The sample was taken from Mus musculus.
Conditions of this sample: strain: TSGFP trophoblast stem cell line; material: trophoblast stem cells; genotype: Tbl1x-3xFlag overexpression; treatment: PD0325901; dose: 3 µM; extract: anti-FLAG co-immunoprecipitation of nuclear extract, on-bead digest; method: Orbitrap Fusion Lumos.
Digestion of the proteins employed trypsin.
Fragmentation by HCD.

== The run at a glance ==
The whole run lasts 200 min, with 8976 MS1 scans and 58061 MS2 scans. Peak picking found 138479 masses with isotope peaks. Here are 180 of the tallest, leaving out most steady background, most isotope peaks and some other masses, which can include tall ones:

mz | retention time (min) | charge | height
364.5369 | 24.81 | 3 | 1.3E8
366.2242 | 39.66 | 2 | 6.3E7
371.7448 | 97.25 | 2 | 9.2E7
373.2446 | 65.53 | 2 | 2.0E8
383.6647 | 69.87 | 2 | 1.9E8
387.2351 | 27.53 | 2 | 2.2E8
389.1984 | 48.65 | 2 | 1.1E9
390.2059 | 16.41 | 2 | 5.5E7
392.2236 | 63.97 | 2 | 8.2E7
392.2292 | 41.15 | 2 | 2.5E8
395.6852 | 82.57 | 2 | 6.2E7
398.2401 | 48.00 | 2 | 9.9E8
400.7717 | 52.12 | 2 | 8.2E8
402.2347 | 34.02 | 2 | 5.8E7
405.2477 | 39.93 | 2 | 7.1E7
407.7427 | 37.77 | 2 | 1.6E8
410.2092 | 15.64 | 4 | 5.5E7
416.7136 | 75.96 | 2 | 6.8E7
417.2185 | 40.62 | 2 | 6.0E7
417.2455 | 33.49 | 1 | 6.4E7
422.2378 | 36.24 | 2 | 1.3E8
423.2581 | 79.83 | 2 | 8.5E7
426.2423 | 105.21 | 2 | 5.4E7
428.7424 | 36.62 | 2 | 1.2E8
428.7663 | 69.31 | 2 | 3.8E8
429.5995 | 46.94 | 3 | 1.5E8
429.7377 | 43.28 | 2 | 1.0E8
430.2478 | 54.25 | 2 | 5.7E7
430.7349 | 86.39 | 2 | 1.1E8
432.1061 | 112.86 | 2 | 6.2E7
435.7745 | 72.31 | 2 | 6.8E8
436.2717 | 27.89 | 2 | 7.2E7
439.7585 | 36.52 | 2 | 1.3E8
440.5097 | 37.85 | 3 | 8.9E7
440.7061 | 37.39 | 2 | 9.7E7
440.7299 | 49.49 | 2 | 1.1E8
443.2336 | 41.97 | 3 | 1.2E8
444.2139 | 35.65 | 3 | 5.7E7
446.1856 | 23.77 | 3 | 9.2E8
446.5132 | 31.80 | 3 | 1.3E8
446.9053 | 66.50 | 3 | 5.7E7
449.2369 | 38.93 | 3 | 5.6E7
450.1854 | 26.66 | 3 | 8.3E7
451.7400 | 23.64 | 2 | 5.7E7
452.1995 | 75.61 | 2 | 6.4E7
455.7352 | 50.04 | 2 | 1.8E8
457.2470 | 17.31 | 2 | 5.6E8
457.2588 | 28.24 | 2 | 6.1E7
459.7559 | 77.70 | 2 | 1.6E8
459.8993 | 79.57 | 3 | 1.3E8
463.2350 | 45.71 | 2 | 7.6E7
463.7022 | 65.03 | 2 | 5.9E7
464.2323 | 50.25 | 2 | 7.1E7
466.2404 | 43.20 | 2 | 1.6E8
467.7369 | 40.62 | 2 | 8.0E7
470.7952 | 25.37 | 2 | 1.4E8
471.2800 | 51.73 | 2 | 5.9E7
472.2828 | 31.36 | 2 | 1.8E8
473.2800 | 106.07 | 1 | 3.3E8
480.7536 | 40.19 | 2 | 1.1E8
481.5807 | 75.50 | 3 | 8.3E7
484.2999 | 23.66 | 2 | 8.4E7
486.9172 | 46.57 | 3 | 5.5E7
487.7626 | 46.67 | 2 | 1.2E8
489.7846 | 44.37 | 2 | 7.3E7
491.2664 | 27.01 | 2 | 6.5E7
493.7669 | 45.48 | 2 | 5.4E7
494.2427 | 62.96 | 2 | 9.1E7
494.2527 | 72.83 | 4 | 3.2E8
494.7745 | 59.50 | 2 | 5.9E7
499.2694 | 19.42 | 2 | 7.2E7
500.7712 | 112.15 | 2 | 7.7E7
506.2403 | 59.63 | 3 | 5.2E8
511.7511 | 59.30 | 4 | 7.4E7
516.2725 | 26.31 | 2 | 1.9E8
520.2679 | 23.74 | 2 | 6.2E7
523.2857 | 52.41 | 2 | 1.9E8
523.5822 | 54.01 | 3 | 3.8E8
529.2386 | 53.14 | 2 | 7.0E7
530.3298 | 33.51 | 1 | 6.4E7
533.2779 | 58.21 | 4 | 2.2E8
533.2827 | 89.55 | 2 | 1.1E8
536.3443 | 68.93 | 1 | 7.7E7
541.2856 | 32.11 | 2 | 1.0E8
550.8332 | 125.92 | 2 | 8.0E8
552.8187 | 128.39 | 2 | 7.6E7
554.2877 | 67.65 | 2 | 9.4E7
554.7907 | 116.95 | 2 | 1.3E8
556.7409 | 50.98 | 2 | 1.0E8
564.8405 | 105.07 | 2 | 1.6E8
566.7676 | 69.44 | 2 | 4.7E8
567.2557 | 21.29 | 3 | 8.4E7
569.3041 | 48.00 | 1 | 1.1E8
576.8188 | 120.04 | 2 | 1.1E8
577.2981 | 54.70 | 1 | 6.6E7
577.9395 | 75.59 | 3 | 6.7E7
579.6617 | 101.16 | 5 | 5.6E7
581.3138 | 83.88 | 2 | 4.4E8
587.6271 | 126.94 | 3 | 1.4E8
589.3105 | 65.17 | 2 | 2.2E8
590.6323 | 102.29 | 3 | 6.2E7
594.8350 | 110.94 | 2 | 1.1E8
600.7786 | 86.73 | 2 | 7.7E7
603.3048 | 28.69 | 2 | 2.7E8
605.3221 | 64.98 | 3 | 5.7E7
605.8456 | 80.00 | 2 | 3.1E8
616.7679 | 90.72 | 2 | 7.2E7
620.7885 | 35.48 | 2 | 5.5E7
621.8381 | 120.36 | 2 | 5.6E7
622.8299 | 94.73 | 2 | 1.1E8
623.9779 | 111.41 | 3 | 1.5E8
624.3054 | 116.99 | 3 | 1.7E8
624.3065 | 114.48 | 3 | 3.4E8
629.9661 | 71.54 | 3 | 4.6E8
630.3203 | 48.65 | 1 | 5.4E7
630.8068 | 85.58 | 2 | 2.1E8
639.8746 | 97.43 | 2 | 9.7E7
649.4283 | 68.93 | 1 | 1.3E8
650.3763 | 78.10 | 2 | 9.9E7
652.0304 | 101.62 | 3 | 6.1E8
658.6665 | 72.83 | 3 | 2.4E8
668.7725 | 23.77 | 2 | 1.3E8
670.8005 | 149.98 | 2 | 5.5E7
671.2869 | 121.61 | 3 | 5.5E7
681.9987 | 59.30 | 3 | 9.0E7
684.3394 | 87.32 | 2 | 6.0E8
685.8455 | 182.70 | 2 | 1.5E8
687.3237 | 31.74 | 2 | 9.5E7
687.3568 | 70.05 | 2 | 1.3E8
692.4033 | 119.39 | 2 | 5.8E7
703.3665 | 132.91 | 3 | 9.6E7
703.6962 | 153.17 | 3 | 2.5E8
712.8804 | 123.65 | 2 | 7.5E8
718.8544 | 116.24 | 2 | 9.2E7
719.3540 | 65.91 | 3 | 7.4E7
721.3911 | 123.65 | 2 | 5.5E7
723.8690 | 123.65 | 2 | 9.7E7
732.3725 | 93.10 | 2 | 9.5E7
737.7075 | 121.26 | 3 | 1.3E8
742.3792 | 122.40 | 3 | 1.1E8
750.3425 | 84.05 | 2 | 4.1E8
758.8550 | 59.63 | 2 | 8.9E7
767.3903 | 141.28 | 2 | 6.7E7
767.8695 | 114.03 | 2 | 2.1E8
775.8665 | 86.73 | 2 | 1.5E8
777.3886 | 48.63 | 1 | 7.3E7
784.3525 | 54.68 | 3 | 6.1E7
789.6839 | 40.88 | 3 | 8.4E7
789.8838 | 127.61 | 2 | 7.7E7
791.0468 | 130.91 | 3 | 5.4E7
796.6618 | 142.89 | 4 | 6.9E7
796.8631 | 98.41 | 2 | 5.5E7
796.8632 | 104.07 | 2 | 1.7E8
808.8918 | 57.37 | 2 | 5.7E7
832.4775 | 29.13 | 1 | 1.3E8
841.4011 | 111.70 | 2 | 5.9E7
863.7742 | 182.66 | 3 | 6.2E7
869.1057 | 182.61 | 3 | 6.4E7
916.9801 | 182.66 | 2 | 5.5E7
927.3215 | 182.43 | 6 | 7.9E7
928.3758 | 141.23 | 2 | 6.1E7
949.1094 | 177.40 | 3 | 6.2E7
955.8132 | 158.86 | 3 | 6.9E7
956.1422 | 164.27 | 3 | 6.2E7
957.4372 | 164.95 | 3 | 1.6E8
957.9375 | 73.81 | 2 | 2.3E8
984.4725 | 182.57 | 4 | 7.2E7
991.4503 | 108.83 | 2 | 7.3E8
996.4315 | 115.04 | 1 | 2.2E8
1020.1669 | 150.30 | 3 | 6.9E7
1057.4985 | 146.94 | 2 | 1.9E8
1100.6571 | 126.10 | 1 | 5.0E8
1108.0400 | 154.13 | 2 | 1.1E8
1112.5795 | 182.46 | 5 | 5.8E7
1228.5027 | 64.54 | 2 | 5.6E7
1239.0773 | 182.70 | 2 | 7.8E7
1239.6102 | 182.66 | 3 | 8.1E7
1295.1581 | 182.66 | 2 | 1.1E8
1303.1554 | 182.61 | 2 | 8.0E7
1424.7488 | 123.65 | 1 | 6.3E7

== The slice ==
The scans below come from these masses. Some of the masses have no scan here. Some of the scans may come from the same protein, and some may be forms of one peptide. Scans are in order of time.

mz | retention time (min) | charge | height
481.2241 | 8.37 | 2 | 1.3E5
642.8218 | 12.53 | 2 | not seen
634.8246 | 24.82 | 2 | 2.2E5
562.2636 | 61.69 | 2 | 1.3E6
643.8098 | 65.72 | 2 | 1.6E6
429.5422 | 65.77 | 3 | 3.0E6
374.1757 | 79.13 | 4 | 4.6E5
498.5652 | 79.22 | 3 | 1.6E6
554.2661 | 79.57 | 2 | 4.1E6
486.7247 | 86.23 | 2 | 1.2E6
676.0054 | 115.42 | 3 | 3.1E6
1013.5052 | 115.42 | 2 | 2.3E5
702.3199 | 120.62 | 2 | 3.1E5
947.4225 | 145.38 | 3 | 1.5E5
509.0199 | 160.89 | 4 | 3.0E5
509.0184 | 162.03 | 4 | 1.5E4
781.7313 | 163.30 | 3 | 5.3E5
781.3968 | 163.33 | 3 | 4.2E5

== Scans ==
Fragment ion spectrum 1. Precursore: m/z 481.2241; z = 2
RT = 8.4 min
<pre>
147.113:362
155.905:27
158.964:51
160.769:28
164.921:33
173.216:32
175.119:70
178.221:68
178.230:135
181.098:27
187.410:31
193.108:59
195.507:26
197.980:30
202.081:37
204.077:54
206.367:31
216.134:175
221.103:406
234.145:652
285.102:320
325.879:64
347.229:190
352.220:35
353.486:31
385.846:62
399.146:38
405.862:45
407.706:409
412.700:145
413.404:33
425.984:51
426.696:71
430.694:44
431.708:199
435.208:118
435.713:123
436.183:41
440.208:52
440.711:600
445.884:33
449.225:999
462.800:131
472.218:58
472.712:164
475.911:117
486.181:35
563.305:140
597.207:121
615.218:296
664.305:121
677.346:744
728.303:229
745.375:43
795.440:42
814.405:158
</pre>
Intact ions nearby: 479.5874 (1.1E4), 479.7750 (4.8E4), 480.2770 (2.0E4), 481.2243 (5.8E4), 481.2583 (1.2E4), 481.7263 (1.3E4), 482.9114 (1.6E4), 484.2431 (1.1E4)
ID: M(+15.99)HNSEISK [99%]
Protein: Transcription factor SOX-1 (Sox1, P53783) (or a close relative)
Fragment ions: y1 (147.113), int(NS) (202.081), y2-H2O (216.134), b2-CH4SO (221.103), y2 (234.145), b2 (285.102), y3 (347.229), b3 (399.146), y7 2+ (407.706), prec-CH4SO 2+ (449.225), prec-H2O 2+ (472.218), prec-NH3 2+ (472.712), b4 (486.181), y5 (563.305), b5-H2O (597.207), b5 (615.218), b6-CH4SO (664.305), y6 (677.346), b6 (728.303), y7 (814.405)

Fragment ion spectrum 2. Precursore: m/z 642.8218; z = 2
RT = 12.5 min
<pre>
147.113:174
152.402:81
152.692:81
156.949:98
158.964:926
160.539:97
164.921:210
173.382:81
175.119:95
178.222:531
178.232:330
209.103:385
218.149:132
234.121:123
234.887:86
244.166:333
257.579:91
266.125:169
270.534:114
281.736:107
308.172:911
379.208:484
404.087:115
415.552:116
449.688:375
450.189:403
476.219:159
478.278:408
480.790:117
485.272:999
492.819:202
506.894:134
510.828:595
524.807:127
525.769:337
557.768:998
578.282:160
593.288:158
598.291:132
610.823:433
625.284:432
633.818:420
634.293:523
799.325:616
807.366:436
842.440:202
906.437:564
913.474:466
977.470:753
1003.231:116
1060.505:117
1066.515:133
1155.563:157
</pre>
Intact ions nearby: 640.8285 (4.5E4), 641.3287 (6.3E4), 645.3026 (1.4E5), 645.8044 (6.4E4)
ID: VAHAVEQQM(+15.99)QK [99%]
Protein: Calcium homeostasis endoplasmic reticulum protein (Cherp, Q8CGZ0)
Fragment ions: y1 (147.113), b3 (308.172), b4 (379.208), b5 (478.278), y9-CH4SO 2+ (525.769), y9 2+ (557.768), y10 2+ (593.288), prec-CH4SO 2+ (610.823), prec-H2O 2+ (633.818), y6 (807.366), y7-CH4SO (842.440), y7 (906.437), y8-CH4SO (913.474), y8 (977.470)

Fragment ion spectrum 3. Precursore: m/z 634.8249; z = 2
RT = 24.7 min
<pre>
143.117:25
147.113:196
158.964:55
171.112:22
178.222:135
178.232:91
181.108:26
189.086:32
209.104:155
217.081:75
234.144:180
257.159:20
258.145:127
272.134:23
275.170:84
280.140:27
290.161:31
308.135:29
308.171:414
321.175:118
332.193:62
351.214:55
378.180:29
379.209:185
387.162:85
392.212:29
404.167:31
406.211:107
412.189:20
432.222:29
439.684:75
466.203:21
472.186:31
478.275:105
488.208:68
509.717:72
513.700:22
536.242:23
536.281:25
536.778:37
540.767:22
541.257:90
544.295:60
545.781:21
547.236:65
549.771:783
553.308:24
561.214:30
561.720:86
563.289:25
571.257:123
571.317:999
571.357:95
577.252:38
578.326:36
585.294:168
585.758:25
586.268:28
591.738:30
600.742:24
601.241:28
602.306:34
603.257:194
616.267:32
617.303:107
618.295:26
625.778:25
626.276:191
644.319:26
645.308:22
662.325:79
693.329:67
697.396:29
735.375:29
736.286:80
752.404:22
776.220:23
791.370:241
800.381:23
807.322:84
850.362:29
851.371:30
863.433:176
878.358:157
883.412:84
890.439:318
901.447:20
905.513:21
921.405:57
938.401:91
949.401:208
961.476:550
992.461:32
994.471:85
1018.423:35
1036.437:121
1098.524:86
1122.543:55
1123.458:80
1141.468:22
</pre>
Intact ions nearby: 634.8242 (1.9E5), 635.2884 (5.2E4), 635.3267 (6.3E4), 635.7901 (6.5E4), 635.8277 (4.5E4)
Compared with scan 2, this peptide measures about 15.99 Da lighter. Shared peaks include that scan's b3, b4, b5 and y1. Shifted by that mass, divided by the ion's charge: that scan's y6 to 791.370, y7 to 890.439, y8 to 961.476, y9 2+ to 549.771, y10 2+ to 585.294.
ID: VAHAVEQQMQK [99%]
Protein: Calcium homeostasis endoplasmic reticulum protein (Cherp, Q8CGZ0)
Fragment ions: a2 (143.117), y1 (147.113), b2 (171.112), int(AH-CO) (181.108), int(AH) (209.104), y2-H2O (257.159), y2-NH3 (258.145), y2 (275.170), int(AHA) (280.140), b3-H2O (290.161), b3 (308.171), a4 (351.214), b4 (379.209), y3 (406.211), b8 2+ (432.222), b5 (478.275), y9-H2O 2+ (540.767), y9-NH3 2+ (541.257), y9 2+ (549.771), y10 2+ (585.294), y5-NH3 (645.308), y5 (662.325), b7 (735.375), y6 (791.370), b8 (863.433), y7 (890.439), y8 (961.476), b9 (994.471), y9 (1098.524), b10 (1122.543)

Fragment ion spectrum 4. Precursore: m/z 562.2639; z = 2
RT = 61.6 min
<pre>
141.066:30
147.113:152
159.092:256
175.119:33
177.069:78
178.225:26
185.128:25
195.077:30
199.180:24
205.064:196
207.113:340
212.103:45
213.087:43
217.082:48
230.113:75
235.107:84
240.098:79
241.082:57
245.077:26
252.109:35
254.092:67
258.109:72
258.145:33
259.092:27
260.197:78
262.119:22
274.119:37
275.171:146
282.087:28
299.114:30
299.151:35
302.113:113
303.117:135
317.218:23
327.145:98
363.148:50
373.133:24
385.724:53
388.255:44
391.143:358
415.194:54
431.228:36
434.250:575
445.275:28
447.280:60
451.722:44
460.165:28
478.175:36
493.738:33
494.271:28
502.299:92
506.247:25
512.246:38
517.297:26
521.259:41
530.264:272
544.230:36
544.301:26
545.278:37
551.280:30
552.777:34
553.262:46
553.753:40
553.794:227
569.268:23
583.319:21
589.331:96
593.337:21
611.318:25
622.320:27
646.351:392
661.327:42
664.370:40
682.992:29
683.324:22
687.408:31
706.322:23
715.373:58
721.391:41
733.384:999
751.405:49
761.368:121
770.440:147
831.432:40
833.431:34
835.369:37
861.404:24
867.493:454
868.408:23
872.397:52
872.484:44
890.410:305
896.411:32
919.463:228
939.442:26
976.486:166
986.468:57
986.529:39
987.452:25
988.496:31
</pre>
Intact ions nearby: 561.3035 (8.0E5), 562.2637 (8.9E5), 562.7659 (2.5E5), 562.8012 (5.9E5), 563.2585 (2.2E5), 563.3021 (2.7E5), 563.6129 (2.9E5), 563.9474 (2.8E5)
ID: M(+15.99)GWSGSGGLGAK [99%]
Protein: Calcium homeostasis endoplasmic reticulum protein (Cherp, Q8CGZ0)
Fragment ions: b2-CH4SO (141.066), y1 (147.113), imm. W (159.092), a2 (177.069), b2 (205.064), y3-NH3 (258.145), int(WS) (274.119), y3 (275.171), b3-CH4SO (327.145), a3 (363.148), b3-H2O (373.133), y4 (388.255), b3 (391.143), y5 (445.275), y10-NH3 2+ (451.722), b4-H2O (460.165), b4 (478.175), y6 (502.299), prec-CH4SO 2+ (530.264), prec-H2O 2+ (553.262), prec-NH3 2+ (553.753), y7 (589.331), y8 (646.351), y9-H2O (715.373), y9 (733.384), y10 (919.463), y11 (976.486)

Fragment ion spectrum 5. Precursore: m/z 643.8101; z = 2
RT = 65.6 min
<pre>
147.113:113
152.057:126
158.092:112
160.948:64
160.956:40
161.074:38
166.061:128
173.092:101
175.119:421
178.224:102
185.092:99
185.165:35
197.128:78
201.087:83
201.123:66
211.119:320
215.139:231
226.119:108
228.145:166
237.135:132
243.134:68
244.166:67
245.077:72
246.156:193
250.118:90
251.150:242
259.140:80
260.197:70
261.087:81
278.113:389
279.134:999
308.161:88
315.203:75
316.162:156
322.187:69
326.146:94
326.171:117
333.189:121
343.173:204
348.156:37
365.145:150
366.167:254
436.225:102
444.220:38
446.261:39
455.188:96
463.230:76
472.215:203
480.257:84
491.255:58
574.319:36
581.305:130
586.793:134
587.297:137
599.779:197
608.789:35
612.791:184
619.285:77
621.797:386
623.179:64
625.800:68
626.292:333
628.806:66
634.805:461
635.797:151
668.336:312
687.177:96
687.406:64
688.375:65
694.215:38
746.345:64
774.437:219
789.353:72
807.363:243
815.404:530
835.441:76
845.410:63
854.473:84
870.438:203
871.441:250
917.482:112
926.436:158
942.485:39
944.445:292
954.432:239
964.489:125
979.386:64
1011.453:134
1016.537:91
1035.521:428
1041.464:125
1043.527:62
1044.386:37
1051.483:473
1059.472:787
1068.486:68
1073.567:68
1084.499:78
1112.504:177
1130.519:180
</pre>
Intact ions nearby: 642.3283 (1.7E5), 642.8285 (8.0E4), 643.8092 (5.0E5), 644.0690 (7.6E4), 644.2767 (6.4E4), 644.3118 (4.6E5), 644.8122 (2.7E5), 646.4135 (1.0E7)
ID: ARDEFSTFGTR [99%]
Protein: Calcium homeostasis endoplasmic reticulum protein (Cherp, Q8CGZ0)
Fragment ions: y1-NH3 (158.092), y1 (175.119), b2-NH3 (211.119), b2 (228.145), y2-NH3 (259.140), y3-NH3 (316.162), b3-NH3 (326.146), y3 (333.189), b3 (343.173), a4 (444.220), b4-NH3 (455.188), y4-NH3 (463.230), b4 (472.215), y4 (480.257), y5 (581.305), y10-NH3 2+ (599.779), b5 (619.285), prec-H2O 2+ (634.805), y6 (668.336), b7-H2O (789.353), b7 (807.363), y7 (815.404), y8-H2O (926.436), y8 (944.445), b8 (954.432), b9 (1011.453), y9-H2O (1041.464), y9 (1059.472), a10 (1084.499), b10 (1112.504)

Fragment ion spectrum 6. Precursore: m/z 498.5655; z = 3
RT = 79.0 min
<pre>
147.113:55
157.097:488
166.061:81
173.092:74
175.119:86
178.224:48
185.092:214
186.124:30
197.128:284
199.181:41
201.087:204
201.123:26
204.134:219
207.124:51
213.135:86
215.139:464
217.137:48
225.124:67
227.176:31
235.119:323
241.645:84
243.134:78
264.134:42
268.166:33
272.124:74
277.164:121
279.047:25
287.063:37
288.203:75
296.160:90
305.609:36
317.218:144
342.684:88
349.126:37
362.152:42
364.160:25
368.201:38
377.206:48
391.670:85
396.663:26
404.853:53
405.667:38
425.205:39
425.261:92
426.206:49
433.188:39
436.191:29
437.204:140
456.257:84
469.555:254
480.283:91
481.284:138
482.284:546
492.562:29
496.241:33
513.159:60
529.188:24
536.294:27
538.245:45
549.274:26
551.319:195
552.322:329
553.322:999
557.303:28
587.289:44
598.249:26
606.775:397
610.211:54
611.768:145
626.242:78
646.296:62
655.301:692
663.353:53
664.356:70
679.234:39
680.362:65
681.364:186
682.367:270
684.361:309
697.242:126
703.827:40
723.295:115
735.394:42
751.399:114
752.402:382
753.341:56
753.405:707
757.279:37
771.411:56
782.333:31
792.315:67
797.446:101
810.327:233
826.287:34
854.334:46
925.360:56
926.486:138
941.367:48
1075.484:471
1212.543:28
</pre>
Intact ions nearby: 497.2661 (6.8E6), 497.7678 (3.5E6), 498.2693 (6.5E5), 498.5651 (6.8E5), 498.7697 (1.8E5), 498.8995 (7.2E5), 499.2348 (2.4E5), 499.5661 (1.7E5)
ID: SPPHC(+45.99)ELMAGHLR [99%]
Protein: Calcium homeostasis endoplasmic reticulum protein (Cherp, Q8CGZ0)
Fragment ions: a2 (157.097), y1 (175.119), b2 (185.092), int(PH-CO) (207.124), y3 2+ (213.135), int(PH) (235.119), y4 2+ (241.645), b3-H2O (264.134), y5 2+ (277.164), int(C(+45.99)E) (279.047), int(HC(+45.99)) (287.063), y2 (288.203), y6 2+ (342.684), b6 2+ (349.126), b7-H2O 2+ (396.663), y10 3+ (404.853), b7 2+ (405.667), y3 (425.261), y11 3+ (437.204), y12 3+ (469.555), y4 (482.284), prec-H2O 3+ (492.562), int(PHC(+45.99)E) (513.159), int(HC(+45.99)EL) (529.188), y5-NH3 (536.294), y9 2+ (538.245), y5 (553.322), y10 2+ (606.775), int(PPHC(+45.99)E) (610.211), int(PHC(+45.99)EL) (626.242), y11-H2O 2+ (646.296), y11 2+ (655.301), b6-H2O (679.234), y6 (684.361), b6 (697.242), y12 2+ (703.827), int(PPHC(+45.99)EL) (723.295), int(PHC(+45.99)ELM) (757.279), a7 (782.333), b7-H2O (792.315), y7 (797.446), b7 (810.327), y8 (926.486), b8 (941.367), y9 (1075.484), y10 (1212.543)
Looks chimeric with: EIAEAYLGK (2+), giving y1 (147.113), y2 (204.134), b2 (243.134), y3 (317.218), y4 (480.283), y5 (551.319), y6 (680.362), y7 (751.399)

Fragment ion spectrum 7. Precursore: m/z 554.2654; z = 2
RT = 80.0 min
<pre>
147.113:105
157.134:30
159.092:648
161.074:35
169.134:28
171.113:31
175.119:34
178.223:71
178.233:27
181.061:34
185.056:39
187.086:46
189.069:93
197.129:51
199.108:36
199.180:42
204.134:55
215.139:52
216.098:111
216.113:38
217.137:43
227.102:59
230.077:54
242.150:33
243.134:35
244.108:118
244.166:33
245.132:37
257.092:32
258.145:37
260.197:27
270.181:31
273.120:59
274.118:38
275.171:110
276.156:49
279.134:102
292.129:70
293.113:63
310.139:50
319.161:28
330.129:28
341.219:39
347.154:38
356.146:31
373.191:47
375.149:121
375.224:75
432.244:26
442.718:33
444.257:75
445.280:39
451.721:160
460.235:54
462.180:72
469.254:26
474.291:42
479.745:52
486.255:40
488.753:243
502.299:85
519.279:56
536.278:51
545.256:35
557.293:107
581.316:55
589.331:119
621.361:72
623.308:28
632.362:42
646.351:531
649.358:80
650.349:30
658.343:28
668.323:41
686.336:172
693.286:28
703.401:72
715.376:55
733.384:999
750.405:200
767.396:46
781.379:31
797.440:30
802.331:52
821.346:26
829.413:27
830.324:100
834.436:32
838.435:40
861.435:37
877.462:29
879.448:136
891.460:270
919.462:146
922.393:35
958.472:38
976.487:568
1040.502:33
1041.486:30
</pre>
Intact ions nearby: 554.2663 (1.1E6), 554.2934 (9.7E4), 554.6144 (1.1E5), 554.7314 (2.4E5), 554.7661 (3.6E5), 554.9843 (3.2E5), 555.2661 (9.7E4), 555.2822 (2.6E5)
Against scan 4, the neutral mass is about 16.00 Da lighter. The peaks in common include scan 4's y3, y5, y6, y7, y8, y9, y10 and y11. Moved by the same mass: that scan's b2 to 189.069, b3 to 375.149, b4 to 462.180.
ID: MGWSGSGGLGAK [99%]
Protein: Calcium homeostasis endoplasmic reticulum protein (Cherp, Q8CGZ0)
Fragment ions: y1 (147.113), imm. W (159.092), a2 (161.074), int(GL) (171.113), b2 (189.069), int(GW-CO) (216.113), int(LGA) (242.150), int(GW) (244.108), y3-NH3 (258.145), int(WS) (274.118), y3 (275.171), a3 (347.154), b3 (375.149), y5 (445.280), y10-NH3 2+ (451.721), y10 2+ (460.235), b4 (462.180), y11-H2O 2+ (479.745), y6 (502.299), prec-H2O 2+ (545.256), y7 (589.331), y8 (646.351), y9-H2O (715.376), y9 (733.384), y10 (919.462), y11-H2O (958.472), y11 (976.487)

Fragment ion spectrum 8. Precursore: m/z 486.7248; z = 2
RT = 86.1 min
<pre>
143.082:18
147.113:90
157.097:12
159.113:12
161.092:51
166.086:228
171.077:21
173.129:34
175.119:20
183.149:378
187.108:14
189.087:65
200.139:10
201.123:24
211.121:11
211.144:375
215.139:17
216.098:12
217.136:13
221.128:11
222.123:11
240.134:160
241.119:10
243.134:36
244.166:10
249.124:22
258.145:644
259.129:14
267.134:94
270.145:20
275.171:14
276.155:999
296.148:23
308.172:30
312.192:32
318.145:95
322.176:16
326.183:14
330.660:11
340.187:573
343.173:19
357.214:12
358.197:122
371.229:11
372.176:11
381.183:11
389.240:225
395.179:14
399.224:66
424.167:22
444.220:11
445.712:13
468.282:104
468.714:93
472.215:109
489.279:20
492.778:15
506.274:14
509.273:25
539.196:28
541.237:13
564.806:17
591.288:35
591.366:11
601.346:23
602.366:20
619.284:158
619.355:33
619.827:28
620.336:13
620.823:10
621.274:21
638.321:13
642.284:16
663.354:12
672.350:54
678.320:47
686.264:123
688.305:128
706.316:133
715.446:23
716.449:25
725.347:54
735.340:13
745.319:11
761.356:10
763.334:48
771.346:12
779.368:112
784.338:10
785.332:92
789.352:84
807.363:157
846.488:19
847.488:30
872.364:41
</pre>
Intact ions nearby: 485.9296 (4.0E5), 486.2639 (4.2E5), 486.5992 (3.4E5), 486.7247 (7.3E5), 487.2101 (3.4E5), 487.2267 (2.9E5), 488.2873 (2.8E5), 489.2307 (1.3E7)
Against scan 5, this peptide measures about 314.17 Da lighter. The peaks in common include scan 5's b3, b4, b5 and b7. Shifted by that mass: scan 5's y4 to 166.086 (y1 here), y5 to 267.134 (y2 here).
ID: ARDEFSTF [98%]
Protein: Calcium homeostasis endoplasmic reticulum protein (Cherp, Q8CGZ0)
Fragment ions: y1 (166.086), b2-NH3 (211.121), y2-H2O (249.124), y2 (267.134), b3 (343.173), b7-H2O 2+ (395.179), a4 (444.220), b4 (472.215), a5 (591.288), b5 (619.284), a6 (678.320), b6-H2O (688.305), b6 (706.316), a7 (779.368), b7-H2O (789.352), b7 (807.363)

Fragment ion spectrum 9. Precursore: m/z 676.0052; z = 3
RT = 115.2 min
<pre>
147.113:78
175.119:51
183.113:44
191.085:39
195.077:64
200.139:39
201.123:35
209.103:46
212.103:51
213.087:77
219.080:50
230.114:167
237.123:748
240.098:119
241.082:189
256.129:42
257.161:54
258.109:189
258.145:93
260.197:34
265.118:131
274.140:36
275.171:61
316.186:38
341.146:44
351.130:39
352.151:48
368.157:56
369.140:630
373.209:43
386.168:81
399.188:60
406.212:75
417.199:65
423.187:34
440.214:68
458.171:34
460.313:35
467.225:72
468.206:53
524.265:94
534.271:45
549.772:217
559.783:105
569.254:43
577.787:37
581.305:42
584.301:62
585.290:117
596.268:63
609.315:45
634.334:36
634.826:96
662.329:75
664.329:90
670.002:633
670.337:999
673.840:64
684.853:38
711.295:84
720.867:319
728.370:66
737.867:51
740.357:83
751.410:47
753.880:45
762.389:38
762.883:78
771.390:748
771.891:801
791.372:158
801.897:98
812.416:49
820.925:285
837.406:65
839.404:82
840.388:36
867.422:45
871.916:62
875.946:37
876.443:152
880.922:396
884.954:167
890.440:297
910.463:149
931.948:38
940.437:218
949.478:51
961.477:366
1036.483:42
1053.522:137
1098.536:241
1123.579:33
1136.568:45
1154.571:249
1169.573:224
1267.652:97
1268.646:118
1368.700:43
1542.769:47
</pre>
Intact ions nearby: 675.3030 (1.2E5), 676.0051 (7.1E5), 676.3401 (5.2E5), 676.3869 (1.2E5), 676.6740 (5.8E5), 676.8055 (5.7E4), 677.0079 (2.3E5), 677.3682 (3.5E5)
Relative to scan 3, the neutral mass is about 757.36 Da heavier. Shared peaks include scan 3's y3, y5, y6, y7, y8, y9, y9 2+ and y10 2+. Shifted by that mass: scan 3's b4 to 1136.568 (b11 here).
ID: QEQVTTAVAHAVEQQMQK [99%]
Protein: Calcium homeostasis endoplasmic reticulum protein (Cherp, Q8CGZ0)
Fragment ions: y1 (147.113), int(VT-H2O) (183.113), int(VT) (201.123), int(AH) (209.103), a2 (230.114), b2-H2O (240.098), b2-NH3 (241.082), int(TTA-H2O) (256.129), y2-H2O (257.161), b2 (258.109), y2-NH3 (258.145), int(TTA) (274.140), y2 (275.171), b3-H2O (368.157), b3-NH3 (369.140), int(VTTA) (373.209), b3 (386.168), y3 (406.212), b4-H2O (467.225), b4-NH3 (468.206), b10-H2O 2+ (524.265), y4 (534.271), y9 2+ (549.772), b11-H2O 2+ (559.783), b5-NH3 (569.254), y10 2+ (585.290), b12-H2O 2+ (609.315), y11 2+ (634.826), y5 (662.329), prec-H2O 3+ (670.002), y12 2+ (670.337), b13-H2O 2+ (673.840), y13 2+ (720.867), b14-H2O 2+ (737.867), b7-H2O (740.357), y14-H2O 2+ (762.389), y14-NH3 2+ (762.883), y14 2+ (771.390), y14 2+ isotope (771.891), y6 (791.372), b15-H2O 2+ (801.897), y15-NH3 2+ (812.416), y15 2+ (820.925), b16-H2O 2+ (867.422), y16-H2O 2+ (875.946), y16-NH3 2+ (876.443), y16 2+ (884.954), y7 (890.440), b9-H2O (910.463), y17 2+ (949.478), y8 (961.477), y9 (1098.536), b11 (1136.568), y10 (1169.573), y11 (1268.646)

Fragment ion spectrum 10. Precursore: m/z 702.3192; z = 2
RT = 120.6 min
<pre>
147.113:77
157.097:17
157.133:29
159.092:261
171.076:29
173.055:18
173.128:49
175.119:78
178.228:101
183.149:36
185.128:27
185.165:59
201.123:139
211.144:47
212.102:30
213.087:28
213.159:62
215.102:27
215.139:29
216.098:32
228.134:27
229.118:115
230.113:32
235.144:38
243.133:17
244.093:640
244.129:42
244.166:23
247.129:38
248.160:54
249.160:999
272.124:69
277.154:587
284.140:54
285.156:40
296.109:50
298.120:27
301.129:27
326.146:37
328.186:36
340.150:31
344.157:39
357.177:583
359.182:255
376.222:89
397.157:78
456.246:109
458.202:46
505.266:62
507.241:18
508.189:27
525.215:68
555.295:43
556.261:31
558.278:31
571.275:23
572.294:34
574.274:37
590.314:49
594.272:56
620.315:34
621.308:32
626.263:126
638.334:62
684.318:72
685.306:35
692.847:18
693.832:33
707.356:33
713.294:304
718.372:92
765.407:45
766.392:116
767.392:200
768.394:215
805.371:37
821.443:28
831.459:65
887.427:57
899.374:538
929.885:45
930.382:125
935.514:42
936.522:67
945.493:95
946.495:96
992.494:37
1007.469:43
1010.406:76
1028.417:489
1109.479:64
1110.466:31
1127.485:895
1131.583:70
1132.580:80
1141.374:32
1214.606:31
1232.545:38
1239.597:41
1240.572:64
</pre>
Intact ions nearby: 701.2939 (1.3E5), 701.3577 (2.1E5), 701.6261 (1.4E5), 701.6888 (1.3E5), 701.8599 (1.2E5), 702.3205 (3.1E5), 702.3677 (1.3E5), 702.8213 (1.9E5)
ID: YIVEWSTQTC(+45.99)K [99%]
Protein: WD repeat-containing protein 43 (Wdr43, Q6ZQL4)
Fragment ions: y1 (147.113), imm. W (159.092), int(IV-CO) (185.165), int(VE-CO) (201.123), int(TQ-H2O) (212.102), int(IV) (213.159), int(VE) (229.118), int(TQ) (230.113), a2 (249.160), b2 (277.154), y2 (296.109), b3 (376.222), y3 (397.157), b4 (505.266), y4-NH3 (508.189), y4 (525.215), y5 (626.263), y6 (713.294), y7 (899.374), y8-H2O (1010.406), y8 (1028.417), y9-H2O (1109.479), y9-NH3 (1110.466), y9 (1127.485), y10 (1240.572)
Looks chimeric with: DGVWNLQNEVTK (2+), giving b2 (173.055), y2 (248.160), b3 (272.124), b4 (458.202), y5 (590.314), y6 (718.372), y7 (831.459), y8 (945.493), y9 (1131.583)

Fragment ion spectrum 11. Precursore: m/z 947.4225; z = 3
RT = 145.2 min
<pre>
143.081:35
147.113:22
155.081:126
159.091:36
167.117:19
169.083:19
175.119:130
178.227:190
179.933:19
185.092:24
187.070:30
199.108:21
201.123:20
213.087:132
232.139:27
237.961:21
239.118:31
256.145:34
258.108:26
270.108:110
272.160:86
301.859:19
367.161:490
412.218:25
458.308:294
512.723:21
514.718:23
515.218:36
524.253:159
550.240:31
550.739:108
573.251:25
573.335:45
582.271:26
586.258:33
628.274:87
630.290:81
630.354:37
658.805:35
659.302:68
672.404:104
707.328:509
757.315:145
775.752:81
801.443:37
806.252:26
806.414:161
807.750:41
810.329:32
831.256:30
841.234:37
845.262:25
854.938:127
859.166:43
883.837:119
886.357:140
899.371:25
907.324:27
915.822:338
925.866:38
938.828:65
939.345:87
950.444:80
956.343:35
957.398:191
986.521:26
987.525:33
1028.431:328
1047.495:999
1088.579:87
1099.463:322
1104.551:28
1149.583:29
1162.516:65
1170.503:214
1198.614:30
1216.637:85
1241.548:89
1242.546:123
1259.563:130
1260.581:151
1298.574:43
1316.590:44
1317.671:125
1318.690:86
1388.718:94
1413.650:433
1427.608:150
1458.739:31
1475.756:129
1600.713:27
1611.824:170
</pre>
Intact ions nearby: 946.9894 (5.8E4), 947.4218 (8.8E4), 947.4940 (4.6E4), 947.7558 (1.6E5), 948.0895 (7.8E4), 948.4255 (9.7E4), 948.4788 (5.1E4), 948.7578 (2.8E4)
ID: FVDEHEEAAAAAGEPGPDPC(+45.99)EVDGLLR [99%]
Protein: Actin-related protein 2/3 complex subunit 5-like protein (Arpc5l, Q9D898)
Fragment ions: int(AA) (143.081), int(PG) (155.081), y1 (175.119), int(PD-CO) (185.092), int(GE) (187.070), int(PD) (213.087), int(AGE) (258.108), int(GPD) (270.108), int(PGPD) (367.161), y4 (458.308), b9 2+ (514.718), y9 2+ (524.253), b10 2+ (550.240), y10-NH3 2+ (573.251), y5 (573.335), b5 (628.274), y11 2+ (630.290), y12 2+ (658.805), y6 (672.404), y13 2+ (707.328), b6 (757.315), y7 (801.443), b7 (886.357), y8 (950.444), b8 (957.398), b9 (1028.431), y9 (1047.495), b10 (1099.463), y10 (1162.516), b11 (1170.503), b12 (1241.548), y11-NH3 (1242.546), y11 (1259.563), b13 (1298.574), y12 (1316.590), y13 (1413.650), b14 (1427.608)

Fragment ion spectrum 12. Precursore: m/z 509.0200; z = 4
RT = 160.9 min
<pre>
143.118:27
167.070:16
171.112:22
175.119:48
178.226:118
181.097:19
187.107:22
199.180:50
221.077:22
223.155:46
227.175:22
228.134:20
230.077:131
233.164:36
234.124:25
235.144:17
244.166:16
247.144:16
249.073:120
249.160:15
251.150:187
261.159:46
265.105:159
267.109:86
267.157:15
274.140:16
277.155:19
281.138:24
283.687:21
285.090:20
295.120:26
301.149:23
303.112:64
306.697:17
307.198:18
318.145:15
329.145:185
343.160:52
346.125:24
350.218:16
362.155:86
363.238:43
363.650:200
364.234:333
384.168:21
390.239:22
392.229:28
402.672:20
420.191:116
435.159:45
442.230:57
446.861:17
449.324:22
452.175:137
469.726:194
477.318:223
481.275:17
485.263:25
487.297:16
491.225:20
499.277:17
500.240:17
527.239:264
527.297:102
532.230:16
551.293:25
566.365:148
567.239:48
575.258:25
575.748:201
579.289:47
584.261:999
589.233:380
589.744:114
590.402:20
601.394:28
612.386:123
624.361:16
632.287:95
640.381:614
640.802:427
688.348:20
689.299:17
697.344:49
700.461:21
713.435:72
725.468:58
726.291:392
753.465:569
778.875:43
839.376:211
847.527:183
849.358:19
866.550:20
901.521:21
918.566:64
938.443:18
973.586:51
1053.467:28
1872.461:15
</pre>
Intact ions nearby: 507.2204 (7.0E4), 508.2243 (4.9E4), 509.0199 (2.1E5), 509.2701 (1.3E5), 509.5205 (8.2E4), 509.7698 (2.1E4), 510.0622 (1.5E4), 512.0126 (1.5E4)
ID: LHLIYLINDVLHHC(+45.99)QR [99%]
Protein: Calcium homeostasis endoplasmic reticulum protein (Cherp, Q8CGZ0)
Fragment ions: y1 (175.119), int(LI-CO) (199.180), a2 (223.155), int(LI) (227.175), int(IN) (228.134), int(ND) (230.077), int(IY-CO) (249.160), b2 (251.150), int(IY) (277.155), y4 2+ (295.120), int(NDV) (329.145), int(IND) (343.160), int(VLH) (350.218), y5 2+ (363.650), b3 (364.234), int(LIY) (390.239), y6 2+ (420.191), int(INDV) (442.230), a4 (449.324), y3 (452.175), y7 2+ (469.726), b4 (477.318), y8 2+ (527.239), int(HLIY) (527.297), y9-H2O 2+ (575.258), y9-NH3 2+ (575.748), y9 2+ (584.261), y4 (589.233), a5 (612.386), y10-NH3 2+ (632.287), b5 (640.381), y10 2+ (640.802), y11 2+ (697.344), a6 (725.468), y5 (726.291), b6 (753.465), y12 2+ (778.875), y6 (839.376), b7 (866.550), y7 (938.443), y8 (1053.467)

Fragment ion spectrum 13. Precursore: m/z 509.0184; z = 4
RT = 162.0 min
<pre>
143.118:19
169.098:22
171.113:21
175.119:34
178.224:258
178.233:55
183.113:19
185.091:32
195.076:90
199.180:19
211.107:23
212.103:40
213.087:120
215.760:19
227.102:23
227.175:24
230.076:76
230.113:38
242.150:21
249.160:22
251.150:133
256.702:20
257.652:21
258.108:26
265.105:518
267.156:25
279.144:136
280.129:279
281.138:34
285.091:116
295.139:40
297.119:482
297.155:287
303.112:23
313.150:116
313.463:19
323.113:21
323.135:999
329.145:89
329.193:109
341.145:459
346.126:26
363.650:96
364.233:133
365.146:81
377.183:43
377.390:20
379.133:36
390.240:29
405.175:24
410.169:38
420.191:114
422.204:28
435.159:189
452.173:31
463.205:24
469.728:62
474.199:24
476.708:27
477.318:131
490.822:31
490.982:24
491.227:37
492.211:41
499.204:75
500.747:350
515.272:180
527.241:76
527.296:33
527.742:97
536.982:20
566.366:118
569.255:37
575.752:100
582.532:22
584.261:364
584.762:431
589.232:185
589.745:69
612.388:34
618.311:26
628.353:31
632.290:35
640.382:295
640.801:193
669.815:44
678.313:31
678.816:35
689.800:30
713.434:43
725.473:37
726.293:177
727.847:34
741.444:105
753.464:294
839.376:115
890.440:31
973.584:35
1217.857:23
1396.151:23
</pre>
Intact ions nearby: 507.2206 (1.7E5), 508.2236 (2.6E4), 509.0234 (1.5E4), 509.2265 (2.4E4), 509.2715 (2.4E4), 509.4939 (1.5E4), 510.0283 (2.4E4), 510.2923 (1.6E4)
The same precursor as scan 12. Shared peaks include that scan's y5, y5 2+, y6, y6 2+, y7 2+, y8 2+, y9 2+ and y10 2+.
ID: LHLIYLINDVLHHC(+45.99)QR [99%]
Protein: Calcium homeostasis endoplasmic reticulum protein (Cherp, Q8CGZ0)
Fragment ions: y1 (175.119), b2 (251.150), int(NDV) (329.145), y5 2+ (363.650), b3 (364.233), int(LIY) (390.240), y6 2+ (420.191), y3 (452.173), y7 2+ (469.728), b4 (477.318), y8 2+ (527.241), int(HLIY) (527.296), y8 2+ isotope (527.742), y9-NH3 2+ (575.752), y9 2+ (584.261), y9 2+ isotope (584.762), y4 (589.232), a5 (612.388), y10-NH3 2+ (632.290), b5 (640.382), y10 2+ (640.801), a6 (725.473), y5 (726.293), b6 (753.464), y6 (839.376)

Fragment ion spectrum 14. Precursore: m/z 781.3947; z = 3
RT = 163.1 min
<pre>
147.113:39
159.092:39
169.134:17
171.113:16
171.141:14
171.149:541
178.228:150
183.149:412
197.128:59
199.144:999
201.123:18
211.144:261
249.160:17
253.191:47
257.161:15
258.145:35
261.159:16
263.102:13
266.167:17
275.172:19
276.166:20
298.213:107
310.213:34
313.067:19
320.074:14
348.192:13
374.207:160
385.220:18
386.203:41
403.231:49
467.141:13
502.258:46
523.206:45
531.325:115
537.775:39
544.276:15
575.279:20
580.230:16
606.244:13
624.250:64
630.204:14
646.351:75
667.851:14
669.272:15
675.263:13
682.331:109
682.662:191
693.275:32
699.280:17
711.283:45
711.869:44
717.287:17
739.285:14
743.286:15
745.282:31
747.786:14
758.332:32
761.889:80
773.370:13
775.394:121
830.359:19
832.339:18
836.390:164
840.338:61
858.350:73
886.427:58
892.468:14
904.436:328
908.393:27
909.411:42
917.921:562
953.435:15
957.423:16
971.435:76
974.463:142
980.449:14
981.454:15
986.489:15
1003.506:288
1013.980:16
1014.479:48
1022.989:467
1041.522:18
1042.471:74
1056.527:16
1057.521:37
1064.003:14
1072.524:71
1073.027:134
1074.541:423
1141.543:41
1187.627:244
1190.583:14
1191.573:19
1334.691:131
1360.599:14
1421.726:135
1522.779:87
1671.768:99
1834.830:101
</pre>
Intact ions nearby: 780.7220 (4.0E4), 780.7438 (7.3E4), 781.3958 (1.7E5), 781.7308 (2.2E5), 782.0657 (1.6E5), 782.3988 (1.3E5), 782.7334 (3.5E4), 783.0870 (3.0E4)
ID: VVVPIYC(+45.99)TSFLAVEEDKQQK [99%]
Protein: Calcium homeostasis endoplasmic reticulum protein (Cherp, Q8CGZ0)
Fragment ions: y1 (147.113), int(VP-CO) (169.134), int(AV) (171.113), a2 (171.149), int(PI-CO) (183.149), int(VP) (197.128), b2 (199.144), int(PI) (211.144), y2-H2O (257.161), y2-NH3 (258.145), int(FL) (261.159), y4 2+ (266.167), y2 (275.172), b3 (298.213), int(VPI) (310.213), int(YC(+45.99)) (313.067), int(SFL) (348.192), int(PIY) (374.207), y3-H2O (385.220), y3-NH3 (386.203), y3 (403.231), y8 2+ (502.258), int(PIYC(+45.99)) (523.206), y4 (531.325), y9 2+ (537.775), int(PIYC(+45.99)T) (624.250), y5 (646.351), y11 2+ (667.851), y17 3+ (682.331), y17 3+ isotope (682.662), int(PIYC(+45.99)TS) (711.283), y13 2+ (761.889), y6 (775.394), y14 2+ (836.390), y7-H2O (886.427), y7 (904.436), y15-NH3 2+ (909.411), y15 2+ (917.921), y16 2+ (974.463), y8 (1003.506), y17-H2O 2+ (1013.980), y17-NH3 2+ (1014.479), y17 2+ (1022.989), y9-H2O (1056.527), y9-NH3 (1057.521), y18-NH3 2+ (1064.003), y18 2+ (1072.524), y18 2+ isotope (1073.027), y9 (1074.541), y10 (1187.627), y11 (1334.691), y12 (1421.726), y13 (1522.779), y14 (1671.768), y15 (1834.830)

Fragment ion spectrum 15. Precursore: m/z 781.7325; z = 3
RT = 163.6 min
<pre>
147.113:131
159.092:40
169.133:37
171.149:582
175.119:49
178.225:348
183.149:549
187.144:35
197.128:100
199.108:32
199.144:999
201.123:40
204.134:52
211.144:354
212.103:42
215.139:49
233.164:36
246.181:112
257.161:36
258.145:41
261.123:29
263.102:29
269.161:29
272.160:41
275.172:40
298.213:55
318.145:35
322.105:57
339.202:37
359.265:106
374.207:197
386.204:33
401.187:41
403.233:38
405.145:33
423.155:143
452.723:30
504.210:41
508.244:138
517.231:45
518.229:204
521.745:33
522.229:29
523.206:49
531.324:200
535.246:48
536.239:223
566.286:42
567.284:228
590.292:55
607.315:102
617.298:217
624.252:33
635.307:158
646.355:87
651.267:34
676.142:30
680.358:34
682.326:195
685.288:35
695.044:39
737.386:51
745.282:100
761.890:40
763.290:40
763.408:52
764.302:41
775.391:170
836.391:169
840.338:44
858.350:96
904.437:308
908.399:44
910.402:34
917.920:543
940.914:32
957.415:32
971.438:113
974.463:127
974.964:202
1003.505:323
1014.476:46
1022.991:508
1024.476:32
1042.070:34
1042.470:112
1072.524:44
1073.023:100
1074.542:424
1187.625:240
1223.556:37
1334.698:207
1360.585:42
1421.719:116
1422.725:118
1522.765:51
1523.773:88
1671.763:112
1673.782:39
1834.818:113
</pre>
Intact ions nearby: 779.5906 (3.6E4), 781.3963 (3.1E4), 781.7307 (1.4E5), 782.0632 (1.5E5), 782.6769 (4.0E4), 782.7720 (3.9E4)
ID: VVVPIYC(+45.99)TSFLAVEEDKQQK as its M+1 isotope [99%]
Protein: Calcium homeostasis endoplasmic reticulum protein (Cherp, Q8CGZ0)
Fragment ions: y1 (147.113), int(VP-CO) (169.133), a2 (171.149), int(PI-CO) (183.149), int(VP) (197.128), b2 (199.144), int(PI) (211.144), y2-H2O (257.161), y2-NH3 (258.145), y2 (275.172), b3 (298.213), int(PIY) (374.207), y3-NH3 (386.204), y3 (403.233), y7 2+ (452.723), int(PIYC(+45.99)) (523.206), y4 (531.324), int(PIYC(+45.99)T) (624.252), y5 (646.355), y17 3+ (682.326), y13 2+ (761.890), y6 (775.391), y14 2+ (836.391), y7 (904.437), y15 2+ (917.920), y16 2+ (974.463), y16 2+ isotope (974.964), y8 (1003.505), y17-NH3 2+ (1014.476), y17 2+ (1022.991), y18 2+ (1072.524), y18 2+ isotope (1073.023), y9 (1074.542), y10 (1187.625), y11 (1334.698), y12 (1421.719), y12 isotope (1422.725), y13 (1522.765), y13 isotope (1523.773), y14 (1671.763), y15 (1834.818)

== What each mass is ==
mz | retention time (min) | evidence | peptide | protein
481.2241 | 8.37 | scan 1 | M(+15.99)HNSEISK | Sox1 (or a close relative)
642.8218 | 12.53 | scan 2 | VAHAVEQQM(+15.99)QK | Cherp
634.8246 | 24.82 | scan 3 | VAHAVEQQMQK | Cherp
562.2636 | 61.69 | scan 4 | M(+15.99)GWSGSGGLGAK | Cherp
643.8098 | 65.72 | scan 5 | ARDEFSTFGTR | Cherp
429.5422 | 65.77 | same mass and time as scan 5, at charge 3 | ARDEFSTFGTR | Cherp
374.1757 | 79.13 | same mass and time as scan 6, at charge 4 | SPPHC(+45.99)ELMAGHLR | Cherp
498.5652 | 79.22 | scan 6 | SPPHC(+45.99)ELMAGHLR | Cherp
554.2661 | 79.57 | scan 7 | MGWSGSGGLGAK | Cherp
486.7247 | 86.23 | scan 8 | ARDEFSTF | Cherp
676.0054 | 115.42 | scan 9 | QEQVTTAVAHAVEQQMQK | Cherp
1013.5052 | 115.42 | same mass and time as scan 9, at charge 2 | QEQVTTAVAHAVEQQMQK | Cherp
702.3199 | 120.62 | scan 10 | YIVEWSTQTC(+45.99)K | Wdr43
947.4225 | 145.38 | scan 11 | FVDEHEEAAAAAGEPGPDPC(+45.99)EVDGLLR | Arpc5l
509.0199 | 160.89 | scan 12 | LHLIYLINDVLHHC(+45.99)QR | Cherp
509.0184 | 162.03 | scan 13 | LHLIYLINDVLHHC(+45.99)QR | Cherp
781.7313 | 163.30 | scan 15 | VVVPIYC(+45.99)TSFLAVEEDKQQK as its M+1 isotope | Cherp
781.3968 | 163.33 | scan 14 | VVVPIYC(+45.99)TSFLAVEEDKQQK | Cherp

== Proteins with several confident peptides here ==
- Scans 2, 3, 4, 5, 6, 7, 8, 9, 12, 13, 14 and 15: 8 peptides of Calcium homeostasis endoplasmic reticulum protein (Cherp, Q8CGZ0). These scans cover residues 128-145, 186-198, 212-227, 240-259, 861-872 and 920-930 of its 936 residues.